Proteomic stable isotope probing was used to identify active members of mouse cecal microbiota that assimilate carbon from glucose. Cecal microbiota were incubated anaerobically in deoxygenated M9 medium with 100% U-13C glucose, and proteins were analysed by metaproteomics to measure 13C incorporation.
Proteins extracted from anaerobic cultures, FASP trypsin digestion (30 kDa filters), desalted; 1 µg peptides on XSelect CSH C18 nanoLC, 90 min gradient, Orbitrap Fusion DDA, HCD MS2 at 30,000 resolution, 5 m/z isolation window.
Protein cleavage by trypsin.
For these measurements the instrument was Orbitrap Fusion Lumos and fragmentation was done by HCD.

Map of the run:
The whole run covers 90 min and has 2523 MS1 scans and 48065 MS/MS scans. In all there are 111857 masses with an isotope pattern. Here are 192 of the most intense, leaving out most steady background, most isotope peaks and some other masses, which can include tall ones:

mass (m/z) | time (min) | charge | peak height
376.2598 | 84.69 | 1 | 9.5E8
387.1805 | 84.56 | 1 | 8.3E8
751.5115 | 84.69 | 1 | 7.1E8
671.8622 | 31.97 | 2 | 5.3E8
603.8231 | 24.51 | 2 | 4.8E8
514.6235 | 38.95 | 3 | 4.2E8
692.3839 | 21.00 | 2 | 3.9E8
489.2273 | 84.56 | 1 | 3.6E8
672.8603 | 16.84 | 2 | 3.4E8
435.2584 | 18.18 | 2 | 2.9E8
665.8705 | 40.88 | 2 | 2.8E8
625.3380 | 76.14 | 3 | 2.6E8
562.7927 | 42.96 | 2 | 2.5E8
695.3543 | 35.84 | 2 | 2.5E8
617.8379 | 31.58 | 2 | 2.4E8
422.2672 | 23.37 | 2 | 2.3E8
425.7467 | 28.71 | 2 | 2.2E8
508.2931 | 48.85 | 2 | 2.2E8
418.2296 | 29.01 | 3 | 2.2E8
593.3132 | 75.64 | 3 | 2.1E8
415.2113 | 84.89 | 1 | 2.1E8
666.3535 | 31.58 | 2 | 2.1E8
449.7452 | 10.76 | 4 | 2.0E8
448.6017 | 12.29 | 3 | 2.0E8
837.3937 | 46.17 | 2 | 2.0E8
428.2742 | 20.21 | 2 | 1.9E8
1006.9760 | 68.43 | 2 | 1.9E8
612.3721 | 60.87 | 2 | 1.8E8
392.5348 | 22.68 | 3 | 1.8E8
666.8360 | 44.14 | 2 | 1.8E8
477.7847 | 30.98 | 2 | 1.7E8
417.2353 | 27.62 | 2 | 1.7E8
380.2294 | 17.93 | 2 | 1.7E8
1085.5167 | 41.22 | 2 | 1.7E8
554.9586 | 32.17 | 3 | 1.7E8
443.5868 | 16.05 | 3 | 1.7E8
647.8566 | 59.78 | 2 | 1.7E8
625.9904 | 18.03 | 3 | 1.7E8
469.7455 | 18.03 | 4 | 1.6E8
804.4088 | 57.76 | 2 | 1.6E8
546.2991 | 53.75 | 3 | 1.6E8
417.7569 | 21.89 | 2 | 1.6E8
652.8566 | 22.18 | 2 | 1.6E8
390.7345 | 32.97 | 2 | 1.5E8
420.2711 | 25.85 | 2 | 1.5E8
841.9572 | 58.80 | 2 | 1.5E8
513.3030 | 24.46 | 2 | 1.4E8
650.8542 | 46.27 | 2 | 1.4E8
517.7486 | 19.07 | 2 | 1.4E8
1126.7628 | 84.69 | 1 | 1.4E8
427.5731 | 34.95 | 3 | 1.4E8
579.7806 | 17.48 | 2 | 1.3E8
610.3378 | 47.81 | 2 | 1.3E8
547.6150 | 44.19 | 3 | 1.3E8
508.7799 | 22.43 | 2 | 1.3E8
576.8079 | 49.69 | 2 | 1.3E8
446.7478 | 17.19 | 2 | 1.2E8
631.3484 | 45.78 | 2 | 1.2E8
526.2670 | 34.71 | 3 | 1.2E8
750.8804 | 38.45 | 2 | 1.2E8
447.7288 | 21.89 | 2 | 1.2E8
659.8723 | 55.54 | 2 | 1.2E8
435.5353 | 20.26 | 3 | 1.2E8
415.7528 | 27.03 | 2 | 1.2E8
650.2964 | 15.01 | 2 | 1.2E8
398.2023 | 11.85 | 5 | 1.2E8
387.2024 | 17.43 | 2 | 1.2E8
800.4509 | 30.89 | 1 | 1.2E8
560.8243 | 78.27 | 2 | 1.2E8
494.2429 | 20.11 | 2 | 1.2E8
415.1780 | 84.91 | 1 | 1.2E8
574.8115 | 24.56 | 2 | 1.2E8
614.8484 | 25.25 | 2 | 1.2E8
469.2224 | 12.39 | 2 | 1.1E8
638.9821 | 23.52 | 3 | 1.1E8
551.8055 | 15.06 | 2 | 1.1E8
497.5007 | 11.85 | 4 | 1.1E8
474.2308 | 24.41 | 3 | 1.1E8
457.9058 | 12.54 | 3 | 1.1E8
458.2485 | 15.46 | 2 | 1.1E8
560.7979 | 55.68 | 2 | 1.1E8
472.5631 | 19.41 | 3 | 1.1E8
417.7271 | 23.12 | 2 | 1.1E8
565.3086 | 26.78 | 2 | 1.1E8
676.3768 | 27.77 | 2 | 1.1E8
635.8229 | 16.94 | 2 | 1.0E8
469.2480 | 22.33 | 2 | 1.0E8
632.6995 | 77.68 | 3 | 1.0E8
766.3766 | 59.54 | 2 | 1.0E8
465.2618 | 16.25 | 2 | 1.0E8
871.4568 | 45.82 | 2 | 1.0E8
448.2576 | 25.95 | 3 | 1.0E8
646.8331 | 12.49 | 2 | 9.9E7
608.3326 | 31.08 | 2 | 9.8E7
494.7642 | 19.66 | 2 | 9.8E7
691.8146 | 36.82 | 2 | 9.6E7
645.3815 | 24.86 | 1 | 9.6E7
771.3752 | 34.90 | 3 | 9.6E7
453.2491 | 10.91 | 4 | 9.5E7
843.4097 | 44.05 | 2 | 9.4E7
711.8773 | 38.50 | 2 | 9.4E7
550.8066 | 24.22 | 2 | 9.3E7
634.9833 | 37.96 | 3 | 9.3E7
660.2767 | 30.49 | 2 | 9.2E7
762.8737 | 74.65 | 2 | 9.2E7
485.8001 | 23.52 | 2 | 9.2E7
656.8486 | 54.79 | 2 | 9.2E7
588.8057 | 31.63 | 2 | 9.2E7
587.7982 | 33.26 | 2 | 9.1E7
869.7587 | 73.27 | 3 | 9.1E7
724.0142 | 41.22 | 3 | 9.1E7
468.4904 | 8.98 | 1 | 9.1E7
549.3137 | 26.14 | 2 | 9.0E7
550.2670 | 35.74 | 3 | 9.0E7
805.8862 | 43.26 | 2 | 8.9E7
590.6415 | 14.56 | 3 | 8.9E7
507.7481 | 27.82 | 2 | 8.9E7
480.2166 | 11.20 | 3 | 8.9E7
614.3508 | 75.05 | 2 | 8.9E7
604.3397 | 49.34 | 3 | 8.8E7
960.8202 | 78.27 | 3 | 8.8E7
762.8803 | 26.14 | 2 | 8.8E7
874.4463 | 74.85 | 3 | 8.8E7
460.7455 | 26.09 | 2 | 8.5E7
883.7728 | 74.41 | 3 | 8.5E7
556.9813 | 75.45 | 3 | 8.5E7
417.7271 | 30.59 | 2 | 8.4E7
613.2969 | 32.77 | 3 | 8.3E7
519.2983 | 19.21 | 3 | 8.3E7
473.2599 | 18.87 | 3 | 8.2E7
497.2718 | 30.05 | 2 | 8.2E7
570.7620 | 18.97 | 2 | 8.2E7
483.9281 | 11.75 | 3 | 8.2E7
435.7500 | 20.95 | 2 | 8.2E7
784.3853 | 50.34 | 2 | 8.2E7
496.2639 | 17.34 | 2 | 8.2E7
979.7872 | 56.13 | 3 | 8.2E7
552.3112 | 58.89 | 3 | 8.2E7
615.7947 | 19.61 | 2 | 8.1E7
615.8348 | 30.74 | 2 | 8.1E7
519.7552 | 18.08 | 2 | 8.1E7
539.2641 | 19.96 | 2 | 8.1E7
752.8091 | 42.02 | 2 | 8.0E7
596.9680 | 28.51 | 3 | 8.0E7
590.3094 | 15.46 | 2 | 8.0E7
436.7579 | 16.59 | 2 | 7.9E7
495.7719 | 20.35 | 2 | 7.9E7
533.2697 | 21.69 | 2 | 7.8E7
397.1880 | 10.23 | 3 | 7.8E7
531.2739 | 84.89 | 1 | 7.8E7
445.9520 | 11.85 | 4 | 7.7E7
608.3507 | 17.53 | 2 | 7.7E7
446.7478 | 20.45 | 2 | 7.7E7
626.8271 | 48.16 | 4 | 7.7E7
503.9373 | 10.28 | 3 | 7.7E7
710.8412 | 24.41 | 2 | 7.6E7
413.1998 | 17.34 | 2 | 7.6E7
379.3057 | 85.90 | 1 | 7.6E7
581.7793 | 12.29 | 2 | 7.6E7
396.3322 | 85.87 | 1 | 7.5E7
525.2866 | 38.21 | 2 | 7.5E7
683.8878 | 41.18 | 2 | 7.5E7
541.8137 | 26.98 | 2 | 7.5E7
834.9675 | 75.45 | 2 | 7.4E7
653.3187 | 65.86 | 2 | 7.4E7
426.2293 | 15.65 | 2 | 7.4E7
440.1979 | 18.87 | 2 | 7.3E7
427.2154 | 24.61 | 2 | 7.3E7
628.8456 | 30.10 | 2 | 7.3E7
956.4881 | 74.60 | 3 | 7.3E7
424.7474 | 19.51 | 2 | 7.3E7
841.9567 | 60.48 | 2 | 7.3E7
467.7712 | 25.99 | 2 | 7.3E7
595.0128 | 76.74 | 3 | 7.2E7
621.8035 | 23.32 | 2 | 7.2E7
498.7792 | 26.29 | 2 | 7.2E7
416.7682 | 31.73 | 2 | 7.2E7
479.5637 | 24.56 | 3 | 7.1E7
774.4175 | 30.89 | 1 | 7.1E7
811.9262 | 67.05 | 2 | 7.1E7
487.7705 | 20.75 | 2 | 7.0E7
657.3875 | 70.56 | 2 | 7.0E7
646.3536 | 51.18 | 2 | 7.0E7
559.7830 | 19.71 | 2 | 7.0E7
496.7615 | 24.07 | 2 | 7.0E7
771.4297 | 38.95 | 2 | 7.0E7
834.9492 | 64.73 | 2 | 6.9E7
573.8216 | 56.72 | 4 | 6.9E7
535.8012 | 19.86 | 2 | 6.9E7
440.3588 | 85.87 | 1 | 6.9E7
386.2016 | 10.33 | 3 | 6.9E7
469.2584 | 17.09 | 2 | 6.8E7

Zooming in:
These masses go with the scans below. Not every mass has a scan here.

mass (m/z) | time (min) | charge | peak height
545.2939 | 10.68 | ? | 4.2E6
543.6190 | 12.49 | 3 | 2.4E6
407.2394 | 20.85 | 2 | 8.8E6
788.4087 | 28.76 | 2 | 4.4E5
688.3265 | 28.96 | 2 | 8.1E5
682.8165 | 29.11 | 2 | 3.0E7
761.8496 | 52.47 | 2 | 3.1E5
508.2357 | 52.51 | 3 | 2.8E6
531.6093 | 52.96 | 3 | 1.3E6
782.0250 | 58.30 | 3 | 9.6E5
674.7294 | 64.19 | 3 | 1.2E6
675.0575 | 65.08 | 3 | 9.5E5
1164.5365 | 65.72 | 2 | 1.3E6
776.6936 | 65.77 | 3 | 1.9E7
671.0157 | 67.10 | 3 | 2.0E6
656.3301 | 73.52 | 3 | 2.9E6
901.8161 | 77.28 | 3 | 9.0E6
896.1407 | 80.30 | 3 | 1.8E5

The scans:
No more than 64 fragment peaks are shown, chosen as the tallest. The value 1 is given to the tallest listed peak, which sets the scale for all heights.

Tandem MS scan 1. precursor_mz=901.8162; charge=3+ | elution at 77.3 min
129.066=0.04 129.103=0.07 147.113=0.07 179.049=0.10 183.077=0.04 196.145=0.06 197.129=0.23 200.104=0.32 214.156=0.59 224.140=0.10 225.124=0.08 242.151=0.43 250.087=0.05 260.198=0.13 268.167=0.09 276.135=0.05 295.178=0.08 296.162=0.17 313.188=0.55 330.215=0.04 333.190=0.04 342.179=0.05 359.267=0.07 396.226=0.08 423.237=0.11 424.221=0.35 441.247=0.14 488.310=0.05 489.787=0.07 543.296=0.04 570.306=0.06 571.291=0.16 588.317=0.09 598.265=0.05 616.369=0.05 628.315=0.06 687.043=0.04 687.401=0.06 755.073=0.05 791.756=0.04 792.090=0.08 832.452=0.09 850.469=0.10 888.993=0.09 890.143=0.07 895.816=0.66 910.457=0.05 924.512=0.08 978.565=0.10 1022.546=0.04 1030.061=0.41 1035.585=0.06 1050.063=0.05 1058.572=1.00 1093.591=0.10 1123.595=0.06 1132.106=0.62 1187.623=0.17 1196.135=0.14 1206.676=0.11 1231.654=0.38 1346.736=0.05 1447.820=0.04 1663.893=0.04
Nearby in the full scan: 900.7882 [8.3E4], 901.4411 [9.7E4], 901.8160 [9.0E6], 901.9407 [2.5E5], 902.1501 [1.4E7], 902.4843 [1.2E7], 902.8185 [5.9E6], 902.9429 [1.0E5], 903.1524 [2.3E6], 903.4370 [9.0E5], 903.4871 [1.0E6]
Interpretation: QLAQFGPNALTDQIIDKYAQEVLK (prob. 0.99)
Explained peaks: 147.113 [y1], 260.198 [y2], 359.267 [y3], 488.310 [y4], 616.369 [y5], 687.401 [y6], 850.469 [y7], 978.565 [y8], 489.787 [y8^2], 1093.591 [y9], 1206.676 [y10], 1447.820 [y12], 1663.893 [y14], 832.452 [y14^2], 888.993 [y15^2], 924.512 [y16^2], 1030.061 [y18^2], 1058.572 [y19^2], 1132.106 [y20^2], 1196.135 [y21^2], 1231.654 [y22^2], 242.151 [b2], 313.188 [b3], 441.247 [b4], 588.317 [b5], 129.103 [y1-18], 1050.063 [y19-17^2], 1187.623 [y21-17^2], 224.140 [b2-18], 225.124 [b2-17], 295.178 [b3-18], 296.162 [b3-17], 423.237 [b4-18], 424.221 [b4-17], 570.306 [b5-18], 571.291 [b5-17], 628.315 [b6-17], 1022.546 [b10-18], 1123.595 [b11-18], 214.156 [a2], 895.816 [p-18^3], 200.104 [internal AQ], 276.135 [internal QF], 396.226 [internal PNAL]

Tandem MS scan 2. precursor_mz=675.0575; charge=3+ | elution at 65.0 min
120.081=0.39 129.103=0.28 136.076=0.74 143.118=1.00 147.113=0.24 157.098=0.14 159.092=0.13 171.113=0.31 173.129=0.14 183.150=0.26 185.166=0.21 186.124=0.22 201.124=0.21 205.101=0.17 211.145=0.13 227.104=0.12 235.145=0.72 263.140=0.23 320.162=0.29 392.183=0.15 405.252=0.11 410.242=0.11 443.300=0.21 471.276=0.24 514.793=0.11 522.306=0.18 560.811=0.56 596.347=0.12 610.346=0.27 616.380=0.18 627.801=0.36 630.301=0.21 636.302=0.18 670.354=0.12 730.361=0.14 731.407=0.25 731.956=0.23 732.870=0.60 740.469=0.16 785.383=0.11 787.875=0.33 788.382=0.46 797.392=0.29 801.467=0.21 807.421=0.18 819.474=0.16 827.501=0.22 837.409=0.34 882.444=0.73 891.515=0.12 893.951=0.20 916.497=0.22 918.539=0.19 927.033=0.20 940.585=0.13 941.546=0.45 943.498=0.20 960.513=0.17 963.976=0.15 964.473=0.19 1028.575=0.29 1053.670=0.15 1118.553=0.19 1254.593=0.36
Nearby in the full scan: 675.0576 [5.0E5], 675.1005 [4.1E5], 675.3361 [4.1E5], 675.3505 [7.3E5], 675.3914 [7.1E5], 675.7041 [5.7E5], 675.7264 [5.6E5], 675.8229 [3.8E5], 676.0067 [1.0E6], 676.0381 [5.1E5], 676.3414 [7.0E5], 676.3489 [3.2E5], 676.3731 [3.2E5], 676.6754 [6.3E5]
Interpretation: GIAN[Deamidated]GFPAAAVLISPSIPAKK (prob. 0.85); or another sequence or form (prob. 0.15)
Explained peaks: 147.113 [y1], 443.300 [y4], 740.469 [y7], 827.501 [y8], 940.585 [y9], 1053.670 [y10], 731.956 [y15^2], 891.515 [y18^2], 927.033 [y19^2], 171.113 [b2], 129.103 [y1-18], 405.252 [y8-18^2], 143.118 [a2], 410.242 [internal PAAAV], 120.081 [Imm-F]

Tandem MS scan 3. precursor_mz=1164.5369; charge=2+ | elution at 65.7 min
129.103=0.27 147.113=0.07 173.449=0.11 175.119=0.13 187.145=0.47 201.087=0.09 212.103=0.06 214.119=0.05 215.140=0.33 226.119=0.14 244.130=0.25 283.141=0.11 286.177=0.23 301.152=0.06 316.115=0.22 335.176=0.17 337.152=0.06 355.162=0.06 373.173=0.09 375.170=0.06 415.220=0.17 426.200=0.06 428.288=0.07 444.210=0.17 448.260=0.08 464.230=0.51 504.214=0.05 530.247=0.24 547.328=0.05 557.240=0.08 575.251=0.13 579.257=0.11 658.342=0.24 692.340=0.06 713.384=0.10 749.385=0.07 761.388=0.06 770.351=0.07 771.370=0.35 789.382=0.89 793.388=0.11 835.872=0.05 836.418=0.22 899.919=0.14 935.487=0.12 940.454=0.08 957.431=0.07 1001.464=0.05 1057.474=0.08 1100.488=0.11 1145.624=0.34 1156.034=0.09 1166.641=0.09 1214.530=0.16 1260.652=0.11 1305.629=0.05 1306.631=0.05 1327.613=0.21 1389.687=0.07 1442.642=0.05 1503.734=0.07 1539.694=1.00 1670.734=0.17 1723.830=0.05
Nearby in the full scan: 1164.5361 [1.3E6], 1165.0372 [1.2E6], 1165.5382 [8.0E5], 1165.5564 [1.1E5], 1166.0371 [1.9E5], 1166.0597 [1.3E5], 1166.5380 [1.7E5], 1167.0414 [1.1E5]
Interpretation: TIAEDKMPDLNC[Carbamidomethyl]FTLDSAMR (prob. 0.99)
Explained peaks: 175.119 [y1], 464.230 [y4], 579.257 [y5], 692.340 [y6], 793.388 [y7], 940.454 [y8], 1100.488 [y9], 1214.530 [y10], 1327.613 [y11], 1442.642 [y12], 1539.694 [y13], 770.351 [y13^2], 1670.734 [y14], 835.872 [y14^2], 899.919 [y15^2], 957.431 [y16^2], 1057.474 [y18^2], 215.140 [b2], 286.177 [b3], 415.220 [b4], 530.247 [b5], 658.342 [b6], 789.382 [b7], 1001.464 [b9], 771.370 [b7-18], 187.145 [a2], 761.388 [a7], 1156.034 [p-17^2], 201.087 [internal AE], 244.130 [internal DK], 316.115 [internal AED], 355.162 [internal EDK-18], 373.173 [internal EDK], 375.170 [internal DKM], 444.210 [internal AEDK], 504.214 [internal EDKM]

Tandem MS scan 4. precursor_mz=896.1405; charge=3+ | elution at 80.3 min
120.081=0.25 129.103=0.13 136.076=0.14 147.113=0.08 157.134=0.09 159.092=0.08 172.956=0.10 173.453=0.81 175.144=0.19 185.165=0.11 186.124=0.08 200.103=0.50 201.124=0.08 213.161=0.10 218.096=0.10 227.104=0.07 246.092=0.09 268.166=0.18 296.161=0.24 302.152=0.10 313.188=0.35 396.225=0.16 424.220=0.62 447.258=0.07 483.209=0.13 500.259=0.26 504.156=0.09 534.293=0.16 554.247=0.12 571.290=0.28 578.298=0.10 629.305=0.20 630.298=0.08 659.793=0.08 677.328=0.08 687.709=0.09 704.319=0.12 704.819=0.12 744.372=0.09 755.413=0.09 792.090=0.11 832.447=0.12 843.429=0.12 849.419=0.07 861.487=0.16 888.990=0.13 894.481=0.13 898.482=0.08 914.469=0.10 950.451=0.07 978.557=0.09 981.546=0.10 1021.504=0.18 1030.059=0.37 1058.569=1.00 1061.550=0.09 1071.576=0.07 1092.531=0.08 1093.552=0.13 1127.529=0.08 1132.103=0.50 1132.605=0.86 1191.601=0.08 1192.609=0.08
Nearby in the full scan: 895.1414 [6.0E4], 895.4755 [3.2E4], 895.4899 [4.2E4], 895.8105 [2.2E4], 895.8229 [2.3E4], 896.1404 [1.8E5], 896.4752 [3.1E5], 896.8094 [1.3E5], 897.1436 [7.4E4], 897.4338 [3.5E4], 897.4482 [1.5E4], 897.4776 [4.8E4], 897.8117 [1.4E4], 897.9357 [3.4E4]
Compared with scan 1, the neutral mass is about 17.03 Da lighter. Recurring here: scan 1's y1, y8, y14^2, y15^2, y18^2, y19^2 and y20^2. Shifted by that mass: that scan's b3 to 296.161, b4 to 424.220, b5 to 571.290.
Interpretation: [Gln->pyro-Glu]-QLAQFGPNALTDQIIDKYAQEVLK (prob. 0.90)
Explained peaks: 147.113 [y1], 978.557 [y8], 832.447 [y14^2], 888.990 [y15^2], 1030.059 [y18^2], 1058.569 [y19^2], 1132.103 [y20^2], 296.161 [b3], 424.220 [b4], 571.290 [b5], 129.103 [y1-18], 268.166 [a3], 396.225 [a4], 302.152 [internal FGP], 313.188 [internal LAQ], 120.081 [Imm-F], 136.076 [Imm-Y], 1132.605 [y20^2 iso1]

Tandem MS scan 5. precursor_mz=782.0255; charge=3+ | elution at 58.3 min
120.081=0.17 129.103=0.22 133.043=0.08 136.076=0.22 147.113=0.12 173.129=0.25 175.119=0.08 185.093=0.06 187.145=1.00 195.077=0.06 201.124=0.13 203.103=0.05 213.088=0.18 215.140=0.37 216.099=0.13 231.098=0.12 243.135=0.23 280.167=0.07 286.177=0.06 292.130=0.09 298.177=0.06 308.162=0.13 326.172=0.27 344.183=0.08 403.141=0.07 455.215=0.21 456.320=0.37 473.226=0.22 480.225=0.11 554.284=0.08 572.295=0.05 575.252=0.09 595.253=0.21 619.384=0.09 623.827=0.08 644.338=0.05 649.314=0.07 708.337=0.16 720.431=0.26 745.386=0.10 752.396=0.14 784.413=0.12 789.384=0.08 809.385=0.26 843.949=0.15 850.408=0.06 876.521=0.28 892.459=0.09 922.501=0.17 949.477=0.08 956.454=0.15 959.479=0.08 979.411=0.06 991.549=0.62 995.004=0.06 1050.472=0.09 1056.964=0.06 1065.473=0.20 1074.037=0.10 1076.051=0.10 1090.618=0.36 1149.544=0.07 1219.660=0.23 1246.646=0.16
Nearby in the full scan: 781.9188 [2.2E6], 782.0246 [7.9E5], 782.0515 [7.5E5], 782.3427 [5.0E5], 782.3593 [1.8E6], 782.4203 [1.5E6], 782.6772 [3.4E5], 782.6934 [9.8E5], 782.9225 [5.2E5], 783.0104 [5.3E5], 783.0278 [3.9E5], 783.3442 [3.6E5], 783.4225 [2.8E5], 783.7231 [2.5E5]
Compared with scan 3, this peptide measures about 16.00 Da heavier. Recurring here: scan 3's b2, b3, b7 and y1. Shifted by that mass: scan 3's y4 to 480.225, y5 to 595.253, y6 to 708.337, y7 to 809.385, y8 to 956.454.
Interpretation: TIAEDKMPDLNC[Carbamidomethyl]FTLDSAM[Oxidation]R (prob. 0.90)
Explained peaks: 175.119 [y1], 480.225 [y4], 595.253 [y5], 708.337 [y6], 809.385 [y7], 956.454 [y8], 1065.473 [y18^2], 215.140 [b2], 286.177 [b3], 789.384 [b7], 644.338 [y6-64], 745.386 [y7-64], 892.459 [y8-64], 1056.964 [y18-17^2], 187.145 [a2], 326.172 [internal PDL], 120.081 [Imm-F], 133.043 [Imm-C(cam)]
Apparently also in the isolation window: ETIEVDGVTYPLVK (2+), giving 147.113 [y1], 231.098 [b2], 344.183 [b3], 456.320 [y4], 473.226 [b4], 572.295 [b5], 619.384 [y5], 720.431 [y6], 876.521 [y8], 991.549 [y9], 1090.618 [y10], 1219.660 [y11]

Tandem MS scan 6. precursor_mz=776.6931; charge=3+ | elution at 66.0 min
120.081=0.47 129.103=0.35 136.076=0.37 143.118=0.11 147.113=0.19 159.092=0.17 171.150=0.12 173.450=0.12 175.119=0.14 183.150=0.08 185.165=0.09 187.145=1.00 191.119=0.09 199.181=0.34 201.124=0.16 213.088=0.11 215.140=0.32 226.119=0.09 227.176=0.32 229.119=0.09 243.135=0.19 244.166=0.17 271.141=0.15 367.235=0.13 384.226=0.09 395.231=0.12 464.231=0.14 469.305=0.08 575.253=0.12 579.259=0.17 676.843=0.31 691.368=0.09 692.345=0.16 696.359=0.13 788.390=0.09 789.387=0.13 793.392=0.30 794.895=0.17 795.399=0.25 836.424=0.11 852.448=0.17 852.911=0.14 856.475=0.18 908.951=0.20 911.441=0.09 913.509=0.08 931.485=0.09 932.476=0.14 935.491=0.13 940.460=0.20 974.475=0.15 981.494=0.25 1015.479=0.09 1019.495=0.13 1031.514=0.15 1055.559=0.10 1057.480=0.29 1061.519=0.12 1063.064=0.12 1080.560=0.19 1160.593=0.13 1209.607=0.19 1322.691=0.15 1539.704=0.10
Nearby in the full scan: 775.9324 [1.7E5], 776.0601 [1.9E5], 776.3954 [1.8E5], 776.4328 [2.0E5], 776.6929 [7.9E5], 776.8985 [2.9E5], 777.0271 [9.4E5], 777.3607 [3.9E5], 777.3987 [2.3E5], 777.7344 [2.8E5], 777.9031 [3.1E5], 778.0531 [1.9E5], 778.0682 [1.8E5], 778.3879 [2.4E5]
The same neutral mass as scan 3, at another charge and at about the same time. Shared peaks include scan 3's y1, y4, y5, y6, y7, y8, y13 and y18^2.
Interpretation: TIAEDKMPDLNC[Carbamidomethyl]FTLDSAMR (prob. 0.90)
Explained peaks: 175.119 [y1], 464.231 [y4], 579.259 [y5], 692.345 [y6], 793.392 [y7], 940.460 [y8], 1539.704 [y13], 1057.480 [y18^2], 215.140 [b2], 789.387 [b7], 187.145 [a2], 120.081 [Imm-F]

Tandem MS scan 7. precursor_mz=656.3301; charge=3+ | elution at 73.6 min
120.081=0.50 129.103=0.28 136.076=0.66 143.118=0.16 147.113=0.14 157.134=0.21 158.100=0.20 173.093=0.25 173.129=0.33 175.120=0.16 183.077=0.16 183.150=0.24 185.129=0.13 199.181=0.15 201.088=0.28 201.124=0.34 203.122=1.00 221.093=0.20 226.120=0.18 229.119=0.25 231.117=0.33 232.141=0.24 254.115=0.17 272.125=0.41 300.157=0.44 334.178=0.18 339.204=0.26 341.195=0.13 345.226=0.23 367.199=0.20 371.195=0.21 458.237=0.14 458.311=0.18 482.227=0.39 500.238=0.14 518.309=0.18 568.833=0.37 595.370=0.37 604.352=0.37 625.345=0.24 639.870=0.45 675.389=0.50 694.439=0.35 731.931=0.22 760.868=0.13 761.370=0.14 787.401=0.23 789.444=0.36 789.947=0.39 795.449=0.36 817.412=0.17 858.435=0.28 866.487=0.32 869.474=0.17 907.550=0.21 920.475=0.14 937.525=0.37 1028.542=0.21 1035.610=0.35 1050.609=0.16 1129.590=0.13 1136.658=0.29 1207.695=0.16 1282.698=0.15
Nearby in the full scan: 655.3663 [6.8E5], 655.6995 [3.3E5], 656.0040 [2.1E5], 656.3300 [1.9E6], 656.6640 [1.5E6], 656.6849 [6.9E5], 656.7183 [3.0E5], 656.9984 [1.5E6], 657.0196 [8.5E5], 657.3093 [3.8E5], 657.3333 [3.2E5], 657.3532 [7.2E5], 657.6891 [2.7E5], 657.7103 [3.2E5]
Interpretation: YGIIEDFTGLADTIHSSK (prob. 0.99)
Explained peaks: 147.113 [y1], 458.237 [y4], 787.401 [y7], 858.435 [y8], 1028.542 [y10], 1129.590 [y11], 760.868 [y14^2], 817.412 [y15^2], 221.093 [b2], 334.178 [b3], 129.103 [y1-18], 120.081 [Imm-F], 136.076 [Imm-Y], 761.370 [y14^2 iso1]

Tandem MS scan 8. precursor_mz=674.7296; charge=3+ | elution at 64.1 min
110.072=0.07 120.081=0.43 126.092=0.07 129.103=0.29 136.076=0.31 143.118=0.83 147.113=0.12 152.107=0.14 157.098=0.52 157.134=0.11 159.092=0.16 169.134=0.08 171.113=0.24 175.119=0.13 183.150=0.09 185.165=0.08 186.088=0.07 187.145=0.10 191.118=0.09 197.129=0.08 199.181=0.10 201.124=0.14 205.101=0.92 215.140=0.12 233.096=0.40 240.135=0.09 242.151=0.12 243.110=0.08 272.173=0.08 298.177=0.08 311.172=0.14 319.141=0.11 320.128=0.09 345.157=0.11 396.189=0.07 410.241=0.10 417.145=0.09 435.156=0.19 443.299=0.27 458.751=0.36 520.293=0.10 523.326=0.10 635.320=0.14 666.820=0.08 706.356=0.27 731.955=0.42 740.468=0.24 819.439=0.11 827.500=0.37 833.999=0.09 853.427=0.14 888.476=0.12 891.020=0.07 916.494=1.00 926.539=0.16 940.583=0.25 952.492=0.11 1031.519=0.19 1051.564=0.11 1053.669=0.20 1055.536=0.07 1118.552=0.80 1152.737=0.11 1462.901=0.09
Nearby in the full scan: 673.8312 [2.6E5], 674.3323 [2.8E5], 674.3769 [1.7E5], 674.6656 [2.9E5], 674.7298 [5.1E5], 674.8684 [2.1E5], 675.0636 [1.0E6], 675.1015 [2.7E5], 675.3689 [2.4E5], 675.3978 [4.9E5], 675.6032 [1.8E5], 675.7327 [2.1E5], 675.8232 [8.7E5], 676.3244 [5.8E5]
Against scan 2, this peptide measures about 0.98 Da lighter. Shared peaks include scan 2's b2, y1, y4, y7, y8, y9, y10 and y15^2. Moved by the same mass, divided by the ion's charge: that scan's y18^2 to 891.020, y19^2 to 926.539.
Interpretation: GIANGFPAAAVLISPSIPAKK (prob. 0.99)
Explained peaks: 147.113 [y1], 443.299 [y4], 740.468 [y7], 827.500 [y8], 940.583 [y9], 1053.669 [y10], 1152.737 [y11], 1462.901 [y15], 731.955 [y15^2], 833.999 [y17^2], 891.020 [y18^2], 926.539 [y19^2], 171.113 [b2], 242.151 [b3], 129.103 [y1-18], 396.189 [b5-17], 853.427 [b10-17], 952.492 [b11-17], 143.118 [a2], 240.135 [internal PAA], 243.110 [internal ANG], 298.177 [internal ISP], 311.172 [internal PAAA], 319.141 [internal NGF], 410.241 [internal PAAAV], 523.326 [internal PAAAVL], 120.081 [Imm-F]

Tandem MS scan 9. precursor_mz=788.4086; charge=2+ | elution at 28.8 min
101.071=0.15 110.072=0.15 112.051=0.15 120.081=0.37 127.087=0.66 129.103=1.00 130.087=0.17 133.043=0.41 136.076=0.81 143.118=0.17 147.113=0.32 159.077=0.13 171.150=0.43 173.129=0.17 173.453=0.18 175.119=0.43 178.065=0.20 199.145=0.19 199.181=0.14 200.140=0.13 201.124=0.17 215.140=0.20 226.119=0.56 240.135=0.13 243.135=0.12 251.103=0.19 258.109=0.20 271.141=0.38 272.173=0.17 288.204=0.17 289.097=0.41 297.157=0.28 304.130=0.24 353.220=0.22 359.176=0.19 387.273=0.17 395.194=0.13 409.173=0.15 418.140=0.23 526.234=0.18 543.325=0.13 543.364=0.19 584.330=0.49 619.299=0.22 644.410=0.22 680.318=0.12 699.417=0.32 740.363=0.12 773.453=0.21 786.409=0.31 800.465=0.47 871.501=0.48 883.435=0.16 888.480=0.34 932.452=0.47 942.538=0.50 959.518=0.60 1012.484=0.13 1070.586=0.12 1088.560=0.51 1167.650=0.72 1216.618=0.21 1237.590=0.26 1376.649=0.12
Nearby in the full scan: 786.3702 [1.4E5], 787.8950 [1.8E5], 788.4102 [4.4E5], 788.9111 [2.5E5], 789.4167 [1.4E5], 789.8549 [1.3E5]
Interpretation: ASYSPQAATGVVTAPR (prob. 0.99)
Explained peaks: 175.119 [y1], 272.173 [y2], 543.325 [y5], 699.417 [y7], 800.465 [y8], 871.501 [y9], 942.538 [y10], 1167.650 [y12], 584.330 [y12^2], 159.077 [b2], 409.173 [b4], 304.130 [b3-18], 271.141 [internal QAA], 297.157 [internal PQA], 101.071 [Imm-Q], 136.076 [Imm-Y]

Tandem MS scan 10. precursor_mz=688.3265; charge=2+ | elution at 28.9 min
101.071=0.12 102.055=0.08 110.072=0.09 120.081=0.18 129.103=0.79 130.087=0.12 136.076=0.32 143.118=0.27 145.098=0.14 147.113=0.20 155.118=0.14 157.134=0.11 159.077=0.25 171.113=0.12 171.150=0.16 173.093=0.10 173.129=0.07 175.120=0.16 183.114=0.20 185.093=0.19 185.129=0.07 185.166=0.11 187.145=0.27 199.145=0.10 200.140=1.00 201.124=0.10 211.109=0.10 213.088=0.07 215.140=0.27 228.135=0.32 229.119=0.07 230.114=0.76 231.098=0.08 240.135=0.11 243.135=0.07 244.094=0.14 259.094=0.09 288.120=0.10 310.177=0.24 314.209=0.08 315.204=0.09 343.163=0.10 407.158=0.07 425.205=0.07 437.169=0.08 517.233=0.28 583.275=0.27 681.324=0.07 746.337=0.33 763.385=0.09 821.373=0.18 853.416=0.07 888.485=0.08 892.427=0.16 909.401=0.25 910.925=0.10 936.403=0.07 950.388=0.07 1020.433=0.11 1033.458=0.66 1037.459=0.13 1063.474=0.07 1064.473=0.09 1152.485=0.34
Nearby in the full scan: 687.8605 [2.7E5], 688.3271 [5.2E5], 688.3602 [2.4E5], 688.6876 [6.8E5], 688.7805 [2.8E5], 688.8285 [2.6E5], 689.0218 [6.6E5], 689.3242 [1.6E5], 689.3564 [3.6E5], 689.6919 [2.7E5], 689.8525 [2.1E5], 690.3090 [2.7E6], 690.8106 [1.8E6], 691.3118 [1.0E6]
Interpretation: TGALPDGC[Carbamidomethyl]NAMIR (prob. 0.95)
Explained peaks: 175.120 [y1], 821.373 [y7], 936.403 [y8], 1033.458 [y9], 517.233 [y9^2], 159.077 [b2], 230.114 [b3]

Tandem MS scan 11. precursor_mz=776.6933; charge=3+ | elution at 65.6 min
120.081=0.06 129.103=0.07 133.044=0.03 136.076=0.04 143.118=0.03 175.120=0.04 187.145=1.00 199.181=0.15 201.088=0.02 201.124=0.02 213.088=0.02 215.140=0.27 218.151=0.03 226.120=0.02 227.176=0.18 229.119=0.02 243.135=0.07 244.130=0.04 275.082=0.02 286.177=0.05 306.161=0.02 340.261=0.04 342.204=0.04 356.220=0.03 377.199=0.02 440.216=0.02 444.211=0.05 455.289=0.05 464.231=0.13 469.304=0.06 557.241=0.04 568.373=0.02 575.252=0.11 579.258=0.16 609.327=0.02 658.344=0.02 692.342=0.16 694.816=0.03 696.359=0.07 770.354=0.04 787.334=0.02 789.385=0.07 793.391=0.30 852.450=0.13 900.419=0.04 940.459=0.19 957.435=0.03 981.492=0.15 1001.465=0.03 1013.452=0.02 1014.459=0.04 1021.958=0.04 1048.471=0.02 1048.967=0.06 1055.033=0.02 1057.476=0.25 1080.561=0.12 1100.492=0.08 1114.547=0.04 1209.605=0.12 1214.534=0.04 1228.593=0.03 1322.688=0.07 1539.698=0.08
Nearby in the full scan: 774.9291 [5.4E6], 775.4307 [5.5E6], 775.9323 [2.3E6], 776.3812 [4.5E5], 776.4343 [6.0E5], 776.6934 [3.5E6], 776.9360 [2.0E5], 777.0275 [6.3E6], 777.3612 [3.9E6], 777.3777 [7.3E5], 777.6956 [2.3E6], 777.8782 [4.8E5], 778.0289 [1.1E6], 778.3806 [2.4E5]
The same precursor as scan 6 and at about the same time. The peaks in common include that scan's y1, y4, y5, y6, y7, y8, y13 and y18^2.
Interpretation: TIAEDKMPDLNC[Carbamidomethyl]FTLDSAMR (prob. 0.99)
Explained peaks: 175.120 [y1], 306.161 [y2], 377.199 [y3], 464.231 [y4], 579.258 [y5], 692.342 [y6], 793.391 [y7], 940.459 [y8], 1100.492 [y9], 1214.534 [y10], 1539.698 [y13], 770.354 [y13^2], 957.435 [y16^2], 1021.958 [y17^2], 1057.476 [y18^2], 215.140 [b2], 286.177 [b3], 658.344 [b6], 789.385 [b7], 1001.465 [b9], 1114.547 [b10], 1228.593 [b11], 694.816 [b12^2], 1013.452 [y17-17^2], 1048.471 [y18-18^2], 1048.967 [y18-17^2], 187.145 [a2], 201.088 [internal AE], 201.124 [internal DL-28], 213.088 [internal PD], 229.119 [internal DL], 244.130 [internal DK], 275.082 [internal NC[Carbamidomethyl]], 440.216 [internal PDLN], 444.211 [internal AEDK], 120.081 [Imm-F], 133.044 [Imm-C(cam)]

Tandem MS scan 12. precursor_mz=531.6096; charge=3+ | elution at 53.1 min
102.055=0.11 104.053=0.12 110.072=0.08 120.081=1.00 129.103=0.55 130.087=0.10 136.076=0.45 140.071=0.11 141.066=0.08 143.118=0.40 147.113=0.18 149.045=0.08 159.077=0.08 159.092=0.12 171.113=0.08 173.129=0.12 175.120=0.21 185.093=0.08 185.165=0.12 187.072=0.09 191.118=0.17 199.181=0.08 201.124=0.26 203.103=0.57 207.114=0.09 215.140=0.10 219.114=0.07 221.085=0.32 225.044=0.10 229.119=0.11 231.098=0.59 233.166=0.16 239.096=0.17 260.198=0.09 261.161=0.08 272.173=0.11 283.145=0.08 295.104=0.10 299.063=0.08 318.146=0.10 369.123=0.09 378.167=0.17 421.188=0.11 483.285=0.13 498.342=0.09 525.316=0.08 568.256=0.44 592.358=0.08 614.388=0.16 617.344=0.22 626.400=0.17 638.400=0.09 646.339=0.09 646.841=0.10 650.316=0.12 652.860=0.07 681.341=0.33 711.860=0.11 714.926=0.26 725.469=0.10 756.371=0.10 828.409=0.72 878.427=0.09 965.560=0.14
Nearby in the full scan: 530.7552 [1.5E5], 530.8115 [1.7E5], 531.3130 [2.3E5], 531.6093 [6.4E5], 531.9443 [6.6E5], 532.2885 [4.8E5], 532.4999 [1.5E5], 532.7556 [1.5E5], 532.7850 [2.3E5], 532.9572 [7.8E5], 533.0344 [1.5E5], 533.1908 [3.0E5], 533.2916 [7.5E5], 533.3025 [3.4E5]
Interpretation: GLMWVKVEPDGSFK (prob. 0.90)
Explained peaks: 147.113 [y1], 650.316 [y6], 878.427 [y8], 646.339 [y11^2], 711.860 [y12^2], 171.113 [b2], 129.103 [y1-18], 130.087 [y1-17], 143.118 [a2], 102.055 [Imm-E], 104.053 [Imm-M], 120.081 [Imm-F], 159.092 [Imm-W], 646.841 [y11^2 iso1]

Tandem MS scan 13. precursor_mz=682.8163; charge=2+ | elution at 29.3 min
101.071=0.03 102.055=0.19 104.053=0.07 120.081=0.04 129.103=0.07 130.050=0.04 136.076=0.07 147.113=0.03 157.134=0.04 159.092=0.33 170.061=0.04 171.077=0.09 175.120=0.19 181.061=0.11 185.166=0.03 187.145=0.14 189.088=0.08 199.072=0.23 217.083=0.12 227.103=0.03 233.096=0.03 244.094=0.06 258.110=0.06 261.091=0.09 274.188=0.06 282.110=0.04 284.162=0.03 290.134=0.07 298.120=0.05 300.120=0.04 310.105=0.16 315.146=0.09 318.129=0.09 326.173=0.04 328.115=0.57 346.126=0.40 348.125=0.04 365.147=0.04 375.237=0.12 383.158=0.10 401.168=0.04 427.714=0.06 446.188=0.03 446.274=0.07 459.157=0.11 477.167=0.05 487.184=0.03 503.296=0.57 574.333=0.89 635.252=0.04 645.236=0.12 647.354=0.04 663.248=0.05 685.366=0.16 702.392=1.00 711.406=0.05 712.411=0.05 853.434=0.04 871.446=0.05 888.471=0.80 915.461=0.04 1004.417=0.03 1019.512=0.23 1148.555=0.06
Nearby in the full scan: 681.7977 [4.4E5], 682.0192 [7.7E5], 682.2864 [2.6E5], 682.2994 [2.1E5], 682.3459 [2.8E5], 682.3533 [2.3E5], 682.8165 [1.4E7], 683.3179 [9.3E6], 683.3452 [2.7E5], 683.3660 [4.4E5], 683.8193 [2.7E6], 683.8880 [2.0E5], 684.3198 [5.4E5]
Interpretation: ESEMWQAGATVR (prob. 0.99)
Explained peaks: 175.120 [y1], 274.188 [y2], 375.237 [y3], 446.274 [y4], 503.296 [y5], 574.333 [y6], 702.392 [y7], 888.471 [y8], 1019.512 [y9], 1148.555 [y10], 217.083 [b2], 346.126 [b3], 477.167 [b4], 663.248 [b5], 685.366 [y7-17], 871.446 [y8-17], 199.072 [b2-18], 328.115 [b3-18], 459.157 [b4-18], 645.236 [b5-18], 102.055 [a1], 189.088 [a2], 318.129 [a3], 635.252 [a5], 233.096 [internal EM-28], 261.091 [internal EM], 315.146 [internal WQ], 348.125 [internal SEM], 446.188 [internal MWQ], 101.071 [Imm-Q], 104.053 [Imm-M], 159.092 [Imm-W]

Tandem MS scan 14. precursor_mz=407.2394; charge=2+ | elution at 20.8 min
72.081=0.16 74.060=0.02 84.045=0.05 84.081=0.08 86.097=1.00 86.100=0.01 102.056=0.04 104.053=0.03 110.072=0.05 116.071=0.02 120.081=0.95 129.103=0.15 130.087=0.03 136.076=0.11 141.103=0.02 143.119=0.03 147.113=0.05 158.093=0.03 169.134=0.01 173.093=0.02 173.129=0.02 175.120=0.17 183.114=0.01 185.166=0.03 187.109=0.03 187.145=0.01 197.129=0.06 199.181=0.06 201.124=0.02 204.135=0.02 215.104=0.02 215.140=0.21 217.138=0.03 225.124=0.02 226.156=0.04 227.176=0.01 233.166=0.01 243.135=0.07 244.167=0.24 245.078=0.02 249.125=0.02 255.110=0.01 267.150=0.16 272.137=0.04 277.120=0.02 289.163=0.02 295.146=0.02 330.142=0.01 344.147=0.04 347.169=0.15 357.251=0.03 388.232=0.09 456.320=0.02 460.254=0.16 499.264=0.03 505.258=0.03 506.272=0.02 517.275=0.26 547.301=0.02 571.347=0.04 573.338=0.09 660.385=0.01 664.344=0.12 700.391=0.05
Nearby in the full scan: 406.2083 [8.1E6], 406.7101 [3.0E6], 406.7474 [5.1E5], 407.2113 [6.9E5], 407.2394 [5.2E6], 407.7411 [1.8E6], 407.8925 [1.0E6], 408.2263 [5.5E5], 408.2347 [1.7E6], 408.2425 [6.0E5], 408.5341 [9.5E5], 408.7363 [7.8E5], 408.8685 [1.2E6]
Interpretation: IEDVLPK (prob. 0.99)
Explained peaks: 147.113 [y1], 244.167 [y2], 357.251 [y3], 456.320 [y4], 571.347 [y5], 700.391 [y6], 243.135 [b2], 129.103 [y1-18], 130.087 [y1-17], 226.156 [y2-18], 225.124 [b2-18], 215.140 [a2], 344.147 [internal EDV], 72.081 [Imm-V], 84.045 [Imm-E-18], 84.081 [Imm-K-17], 86.097 [Imm-L/I], 102.056 [Imm-E]

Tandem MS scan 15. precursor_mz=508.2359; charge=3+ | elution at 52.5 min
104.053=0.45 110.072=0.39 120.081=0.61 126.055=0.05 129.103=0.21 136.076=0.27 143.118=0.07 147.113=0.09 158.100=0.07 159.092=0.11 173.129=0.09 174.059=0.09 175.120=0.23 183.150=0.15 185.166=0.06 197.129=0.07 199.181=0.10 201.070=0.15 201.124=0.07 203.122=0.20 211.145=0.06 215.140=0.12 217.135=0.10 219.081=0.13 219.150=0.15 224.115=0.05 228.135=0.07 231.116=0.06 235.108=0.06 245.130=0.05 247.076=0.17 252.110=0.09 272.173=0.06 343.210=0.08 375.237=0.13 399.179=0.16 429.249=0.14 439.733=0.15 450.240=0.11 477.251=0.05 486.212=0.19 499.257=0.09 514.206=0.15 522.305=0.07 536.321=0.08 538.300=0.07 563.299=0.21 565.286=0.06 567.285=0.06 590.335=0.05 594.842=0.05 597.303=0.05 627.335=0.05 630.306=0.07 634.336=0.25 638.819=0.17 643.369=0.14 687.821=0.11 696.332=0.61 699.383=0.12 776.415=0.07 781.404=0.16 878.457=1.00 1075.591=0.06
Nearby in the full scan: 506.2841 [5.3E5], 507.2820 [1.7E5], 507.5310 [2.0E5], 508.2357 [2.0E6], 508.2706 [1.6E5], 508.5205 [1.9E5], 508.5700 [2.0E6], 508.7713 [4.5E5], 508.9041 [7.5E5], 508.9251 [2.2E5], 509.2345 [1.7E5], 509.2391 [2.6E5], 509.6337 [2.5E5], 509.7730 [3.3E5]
Interpretation: MDFNHPFAGMTVR (prob. 0.99)
Explained peaks: 175.120 [y1], 375.237 [y3], 563.299 [y5], 634.336 [y6], 781.404 [y7], 878.457 [y8], 439.733 [y8^2], 565.286 [y10^2], 638.819 [y11^2], 696.332 [y12^2], 247.076 [b2], 245.130 [y4-17^2], 499.257 [y9-18^2], 630.306 [y11-17^2], 687.821 [y12-17^2], 219.081 [a2], 173.129 [internal TV-28], 201.124 [internal TV], 224.115 [internal NH-28], 252.110 [internal NH], 399.179 [internal FNH], 514.206 [internal DFNH], 104.053 [Imm-M], 110.072 [Imm-H], 120.081 [Imm-F]

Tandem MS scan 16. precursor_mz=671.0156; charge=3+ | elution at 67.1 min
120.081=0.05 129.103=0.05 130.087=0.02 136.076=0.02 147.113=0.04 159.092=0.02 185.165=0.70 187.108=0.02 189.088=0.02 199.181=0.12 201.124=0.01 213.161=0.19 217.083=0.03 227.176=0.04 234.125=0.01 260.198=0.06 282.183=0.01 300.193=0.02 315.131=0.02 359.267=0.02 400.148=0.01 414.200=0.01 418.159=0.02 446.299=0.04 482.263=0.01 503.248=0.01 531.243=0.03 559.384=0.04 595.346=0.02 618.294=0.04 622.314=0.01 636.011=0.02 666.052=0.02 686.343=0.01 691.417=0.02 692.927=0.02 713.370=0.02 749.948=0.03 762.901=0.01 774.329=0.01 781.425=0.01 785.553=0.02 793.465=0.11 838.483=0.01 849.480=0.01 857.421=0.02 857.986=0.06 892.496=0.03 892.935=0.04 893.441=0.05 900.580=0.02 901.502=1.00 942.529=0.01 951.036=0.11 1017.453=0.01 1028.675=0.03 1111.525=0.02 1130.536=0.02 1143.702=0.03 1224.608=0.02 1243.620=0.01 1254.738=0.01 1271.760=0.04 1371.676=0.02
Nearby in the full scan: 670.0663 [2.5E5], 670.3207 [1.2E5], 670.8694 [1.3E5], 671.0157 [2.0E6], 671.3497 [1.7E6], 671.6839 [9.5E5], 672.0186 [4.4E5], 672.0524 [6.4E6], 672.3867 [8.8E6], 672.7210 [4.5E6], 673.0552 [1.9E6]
Interpretation: LIAGADVFIENLHPGAMDK (prob. 0.90)
Explained peaks: 147.113 [y1], 618.294 [y6], 1111.525 [y10], 1224.608 [y11], 1371.676 [y12], 686.343 [y12^2], 857.421 [y16^2], 892.935 [y17^2], 227.176 [b2], 129.103 [y1-18], 130.087 [y1-17], 199.181 [a2], 120.081 [Imm-F], 893.441 [y17^2 iso1]

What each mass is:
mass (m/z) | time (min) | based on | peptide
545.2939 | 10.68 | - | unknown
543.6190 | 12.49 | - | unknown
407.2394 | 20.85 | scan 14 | IEDVLPK
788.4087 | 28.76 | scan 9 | ASYSPQAATGVVTAPR
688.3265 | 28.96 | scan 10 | TGALPDGC[Carbamidomethyl]NAMIR
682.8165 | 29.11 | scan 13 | ESEMWQAGATVR
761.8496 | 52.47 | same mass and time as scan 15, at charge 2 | MDFNHPFAGMTVR
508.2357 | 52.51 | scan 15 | MDFNHPFAGMTVR
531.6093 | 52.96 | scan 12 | GLMWVKVEPDGSFK
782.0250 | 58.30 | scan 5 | TIAEDKMPDLNC[Carbamidomethyl]FTLDSAM[Oxidation]R
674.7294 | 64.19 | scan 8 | GIANGFPAAAVLISPSIPAKK
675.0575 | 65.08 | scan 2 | GIAN[Deamidated]GFPAAAVLISPSIPAKK
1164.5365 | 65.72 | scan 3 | TIAEDKMPDLNC[Carbamidomethyl]FTLDSAMR
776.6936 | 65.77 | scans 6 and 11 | TIAEDKMPDLNC[Carbamidomethyl]FTLDSAMR
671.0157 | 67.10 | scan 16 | LIAGADVFIENLHPGAMDK
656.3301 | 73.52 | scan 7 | YGIIEDFTGLADTIHSSK
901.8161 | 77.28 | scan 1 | QLAQFGPNALTDQIIDKYAQEVLK
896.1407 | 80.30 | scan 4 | [Gln->pyro-Glu]-QLAQFGPNALTDQIIDKYAQEVLK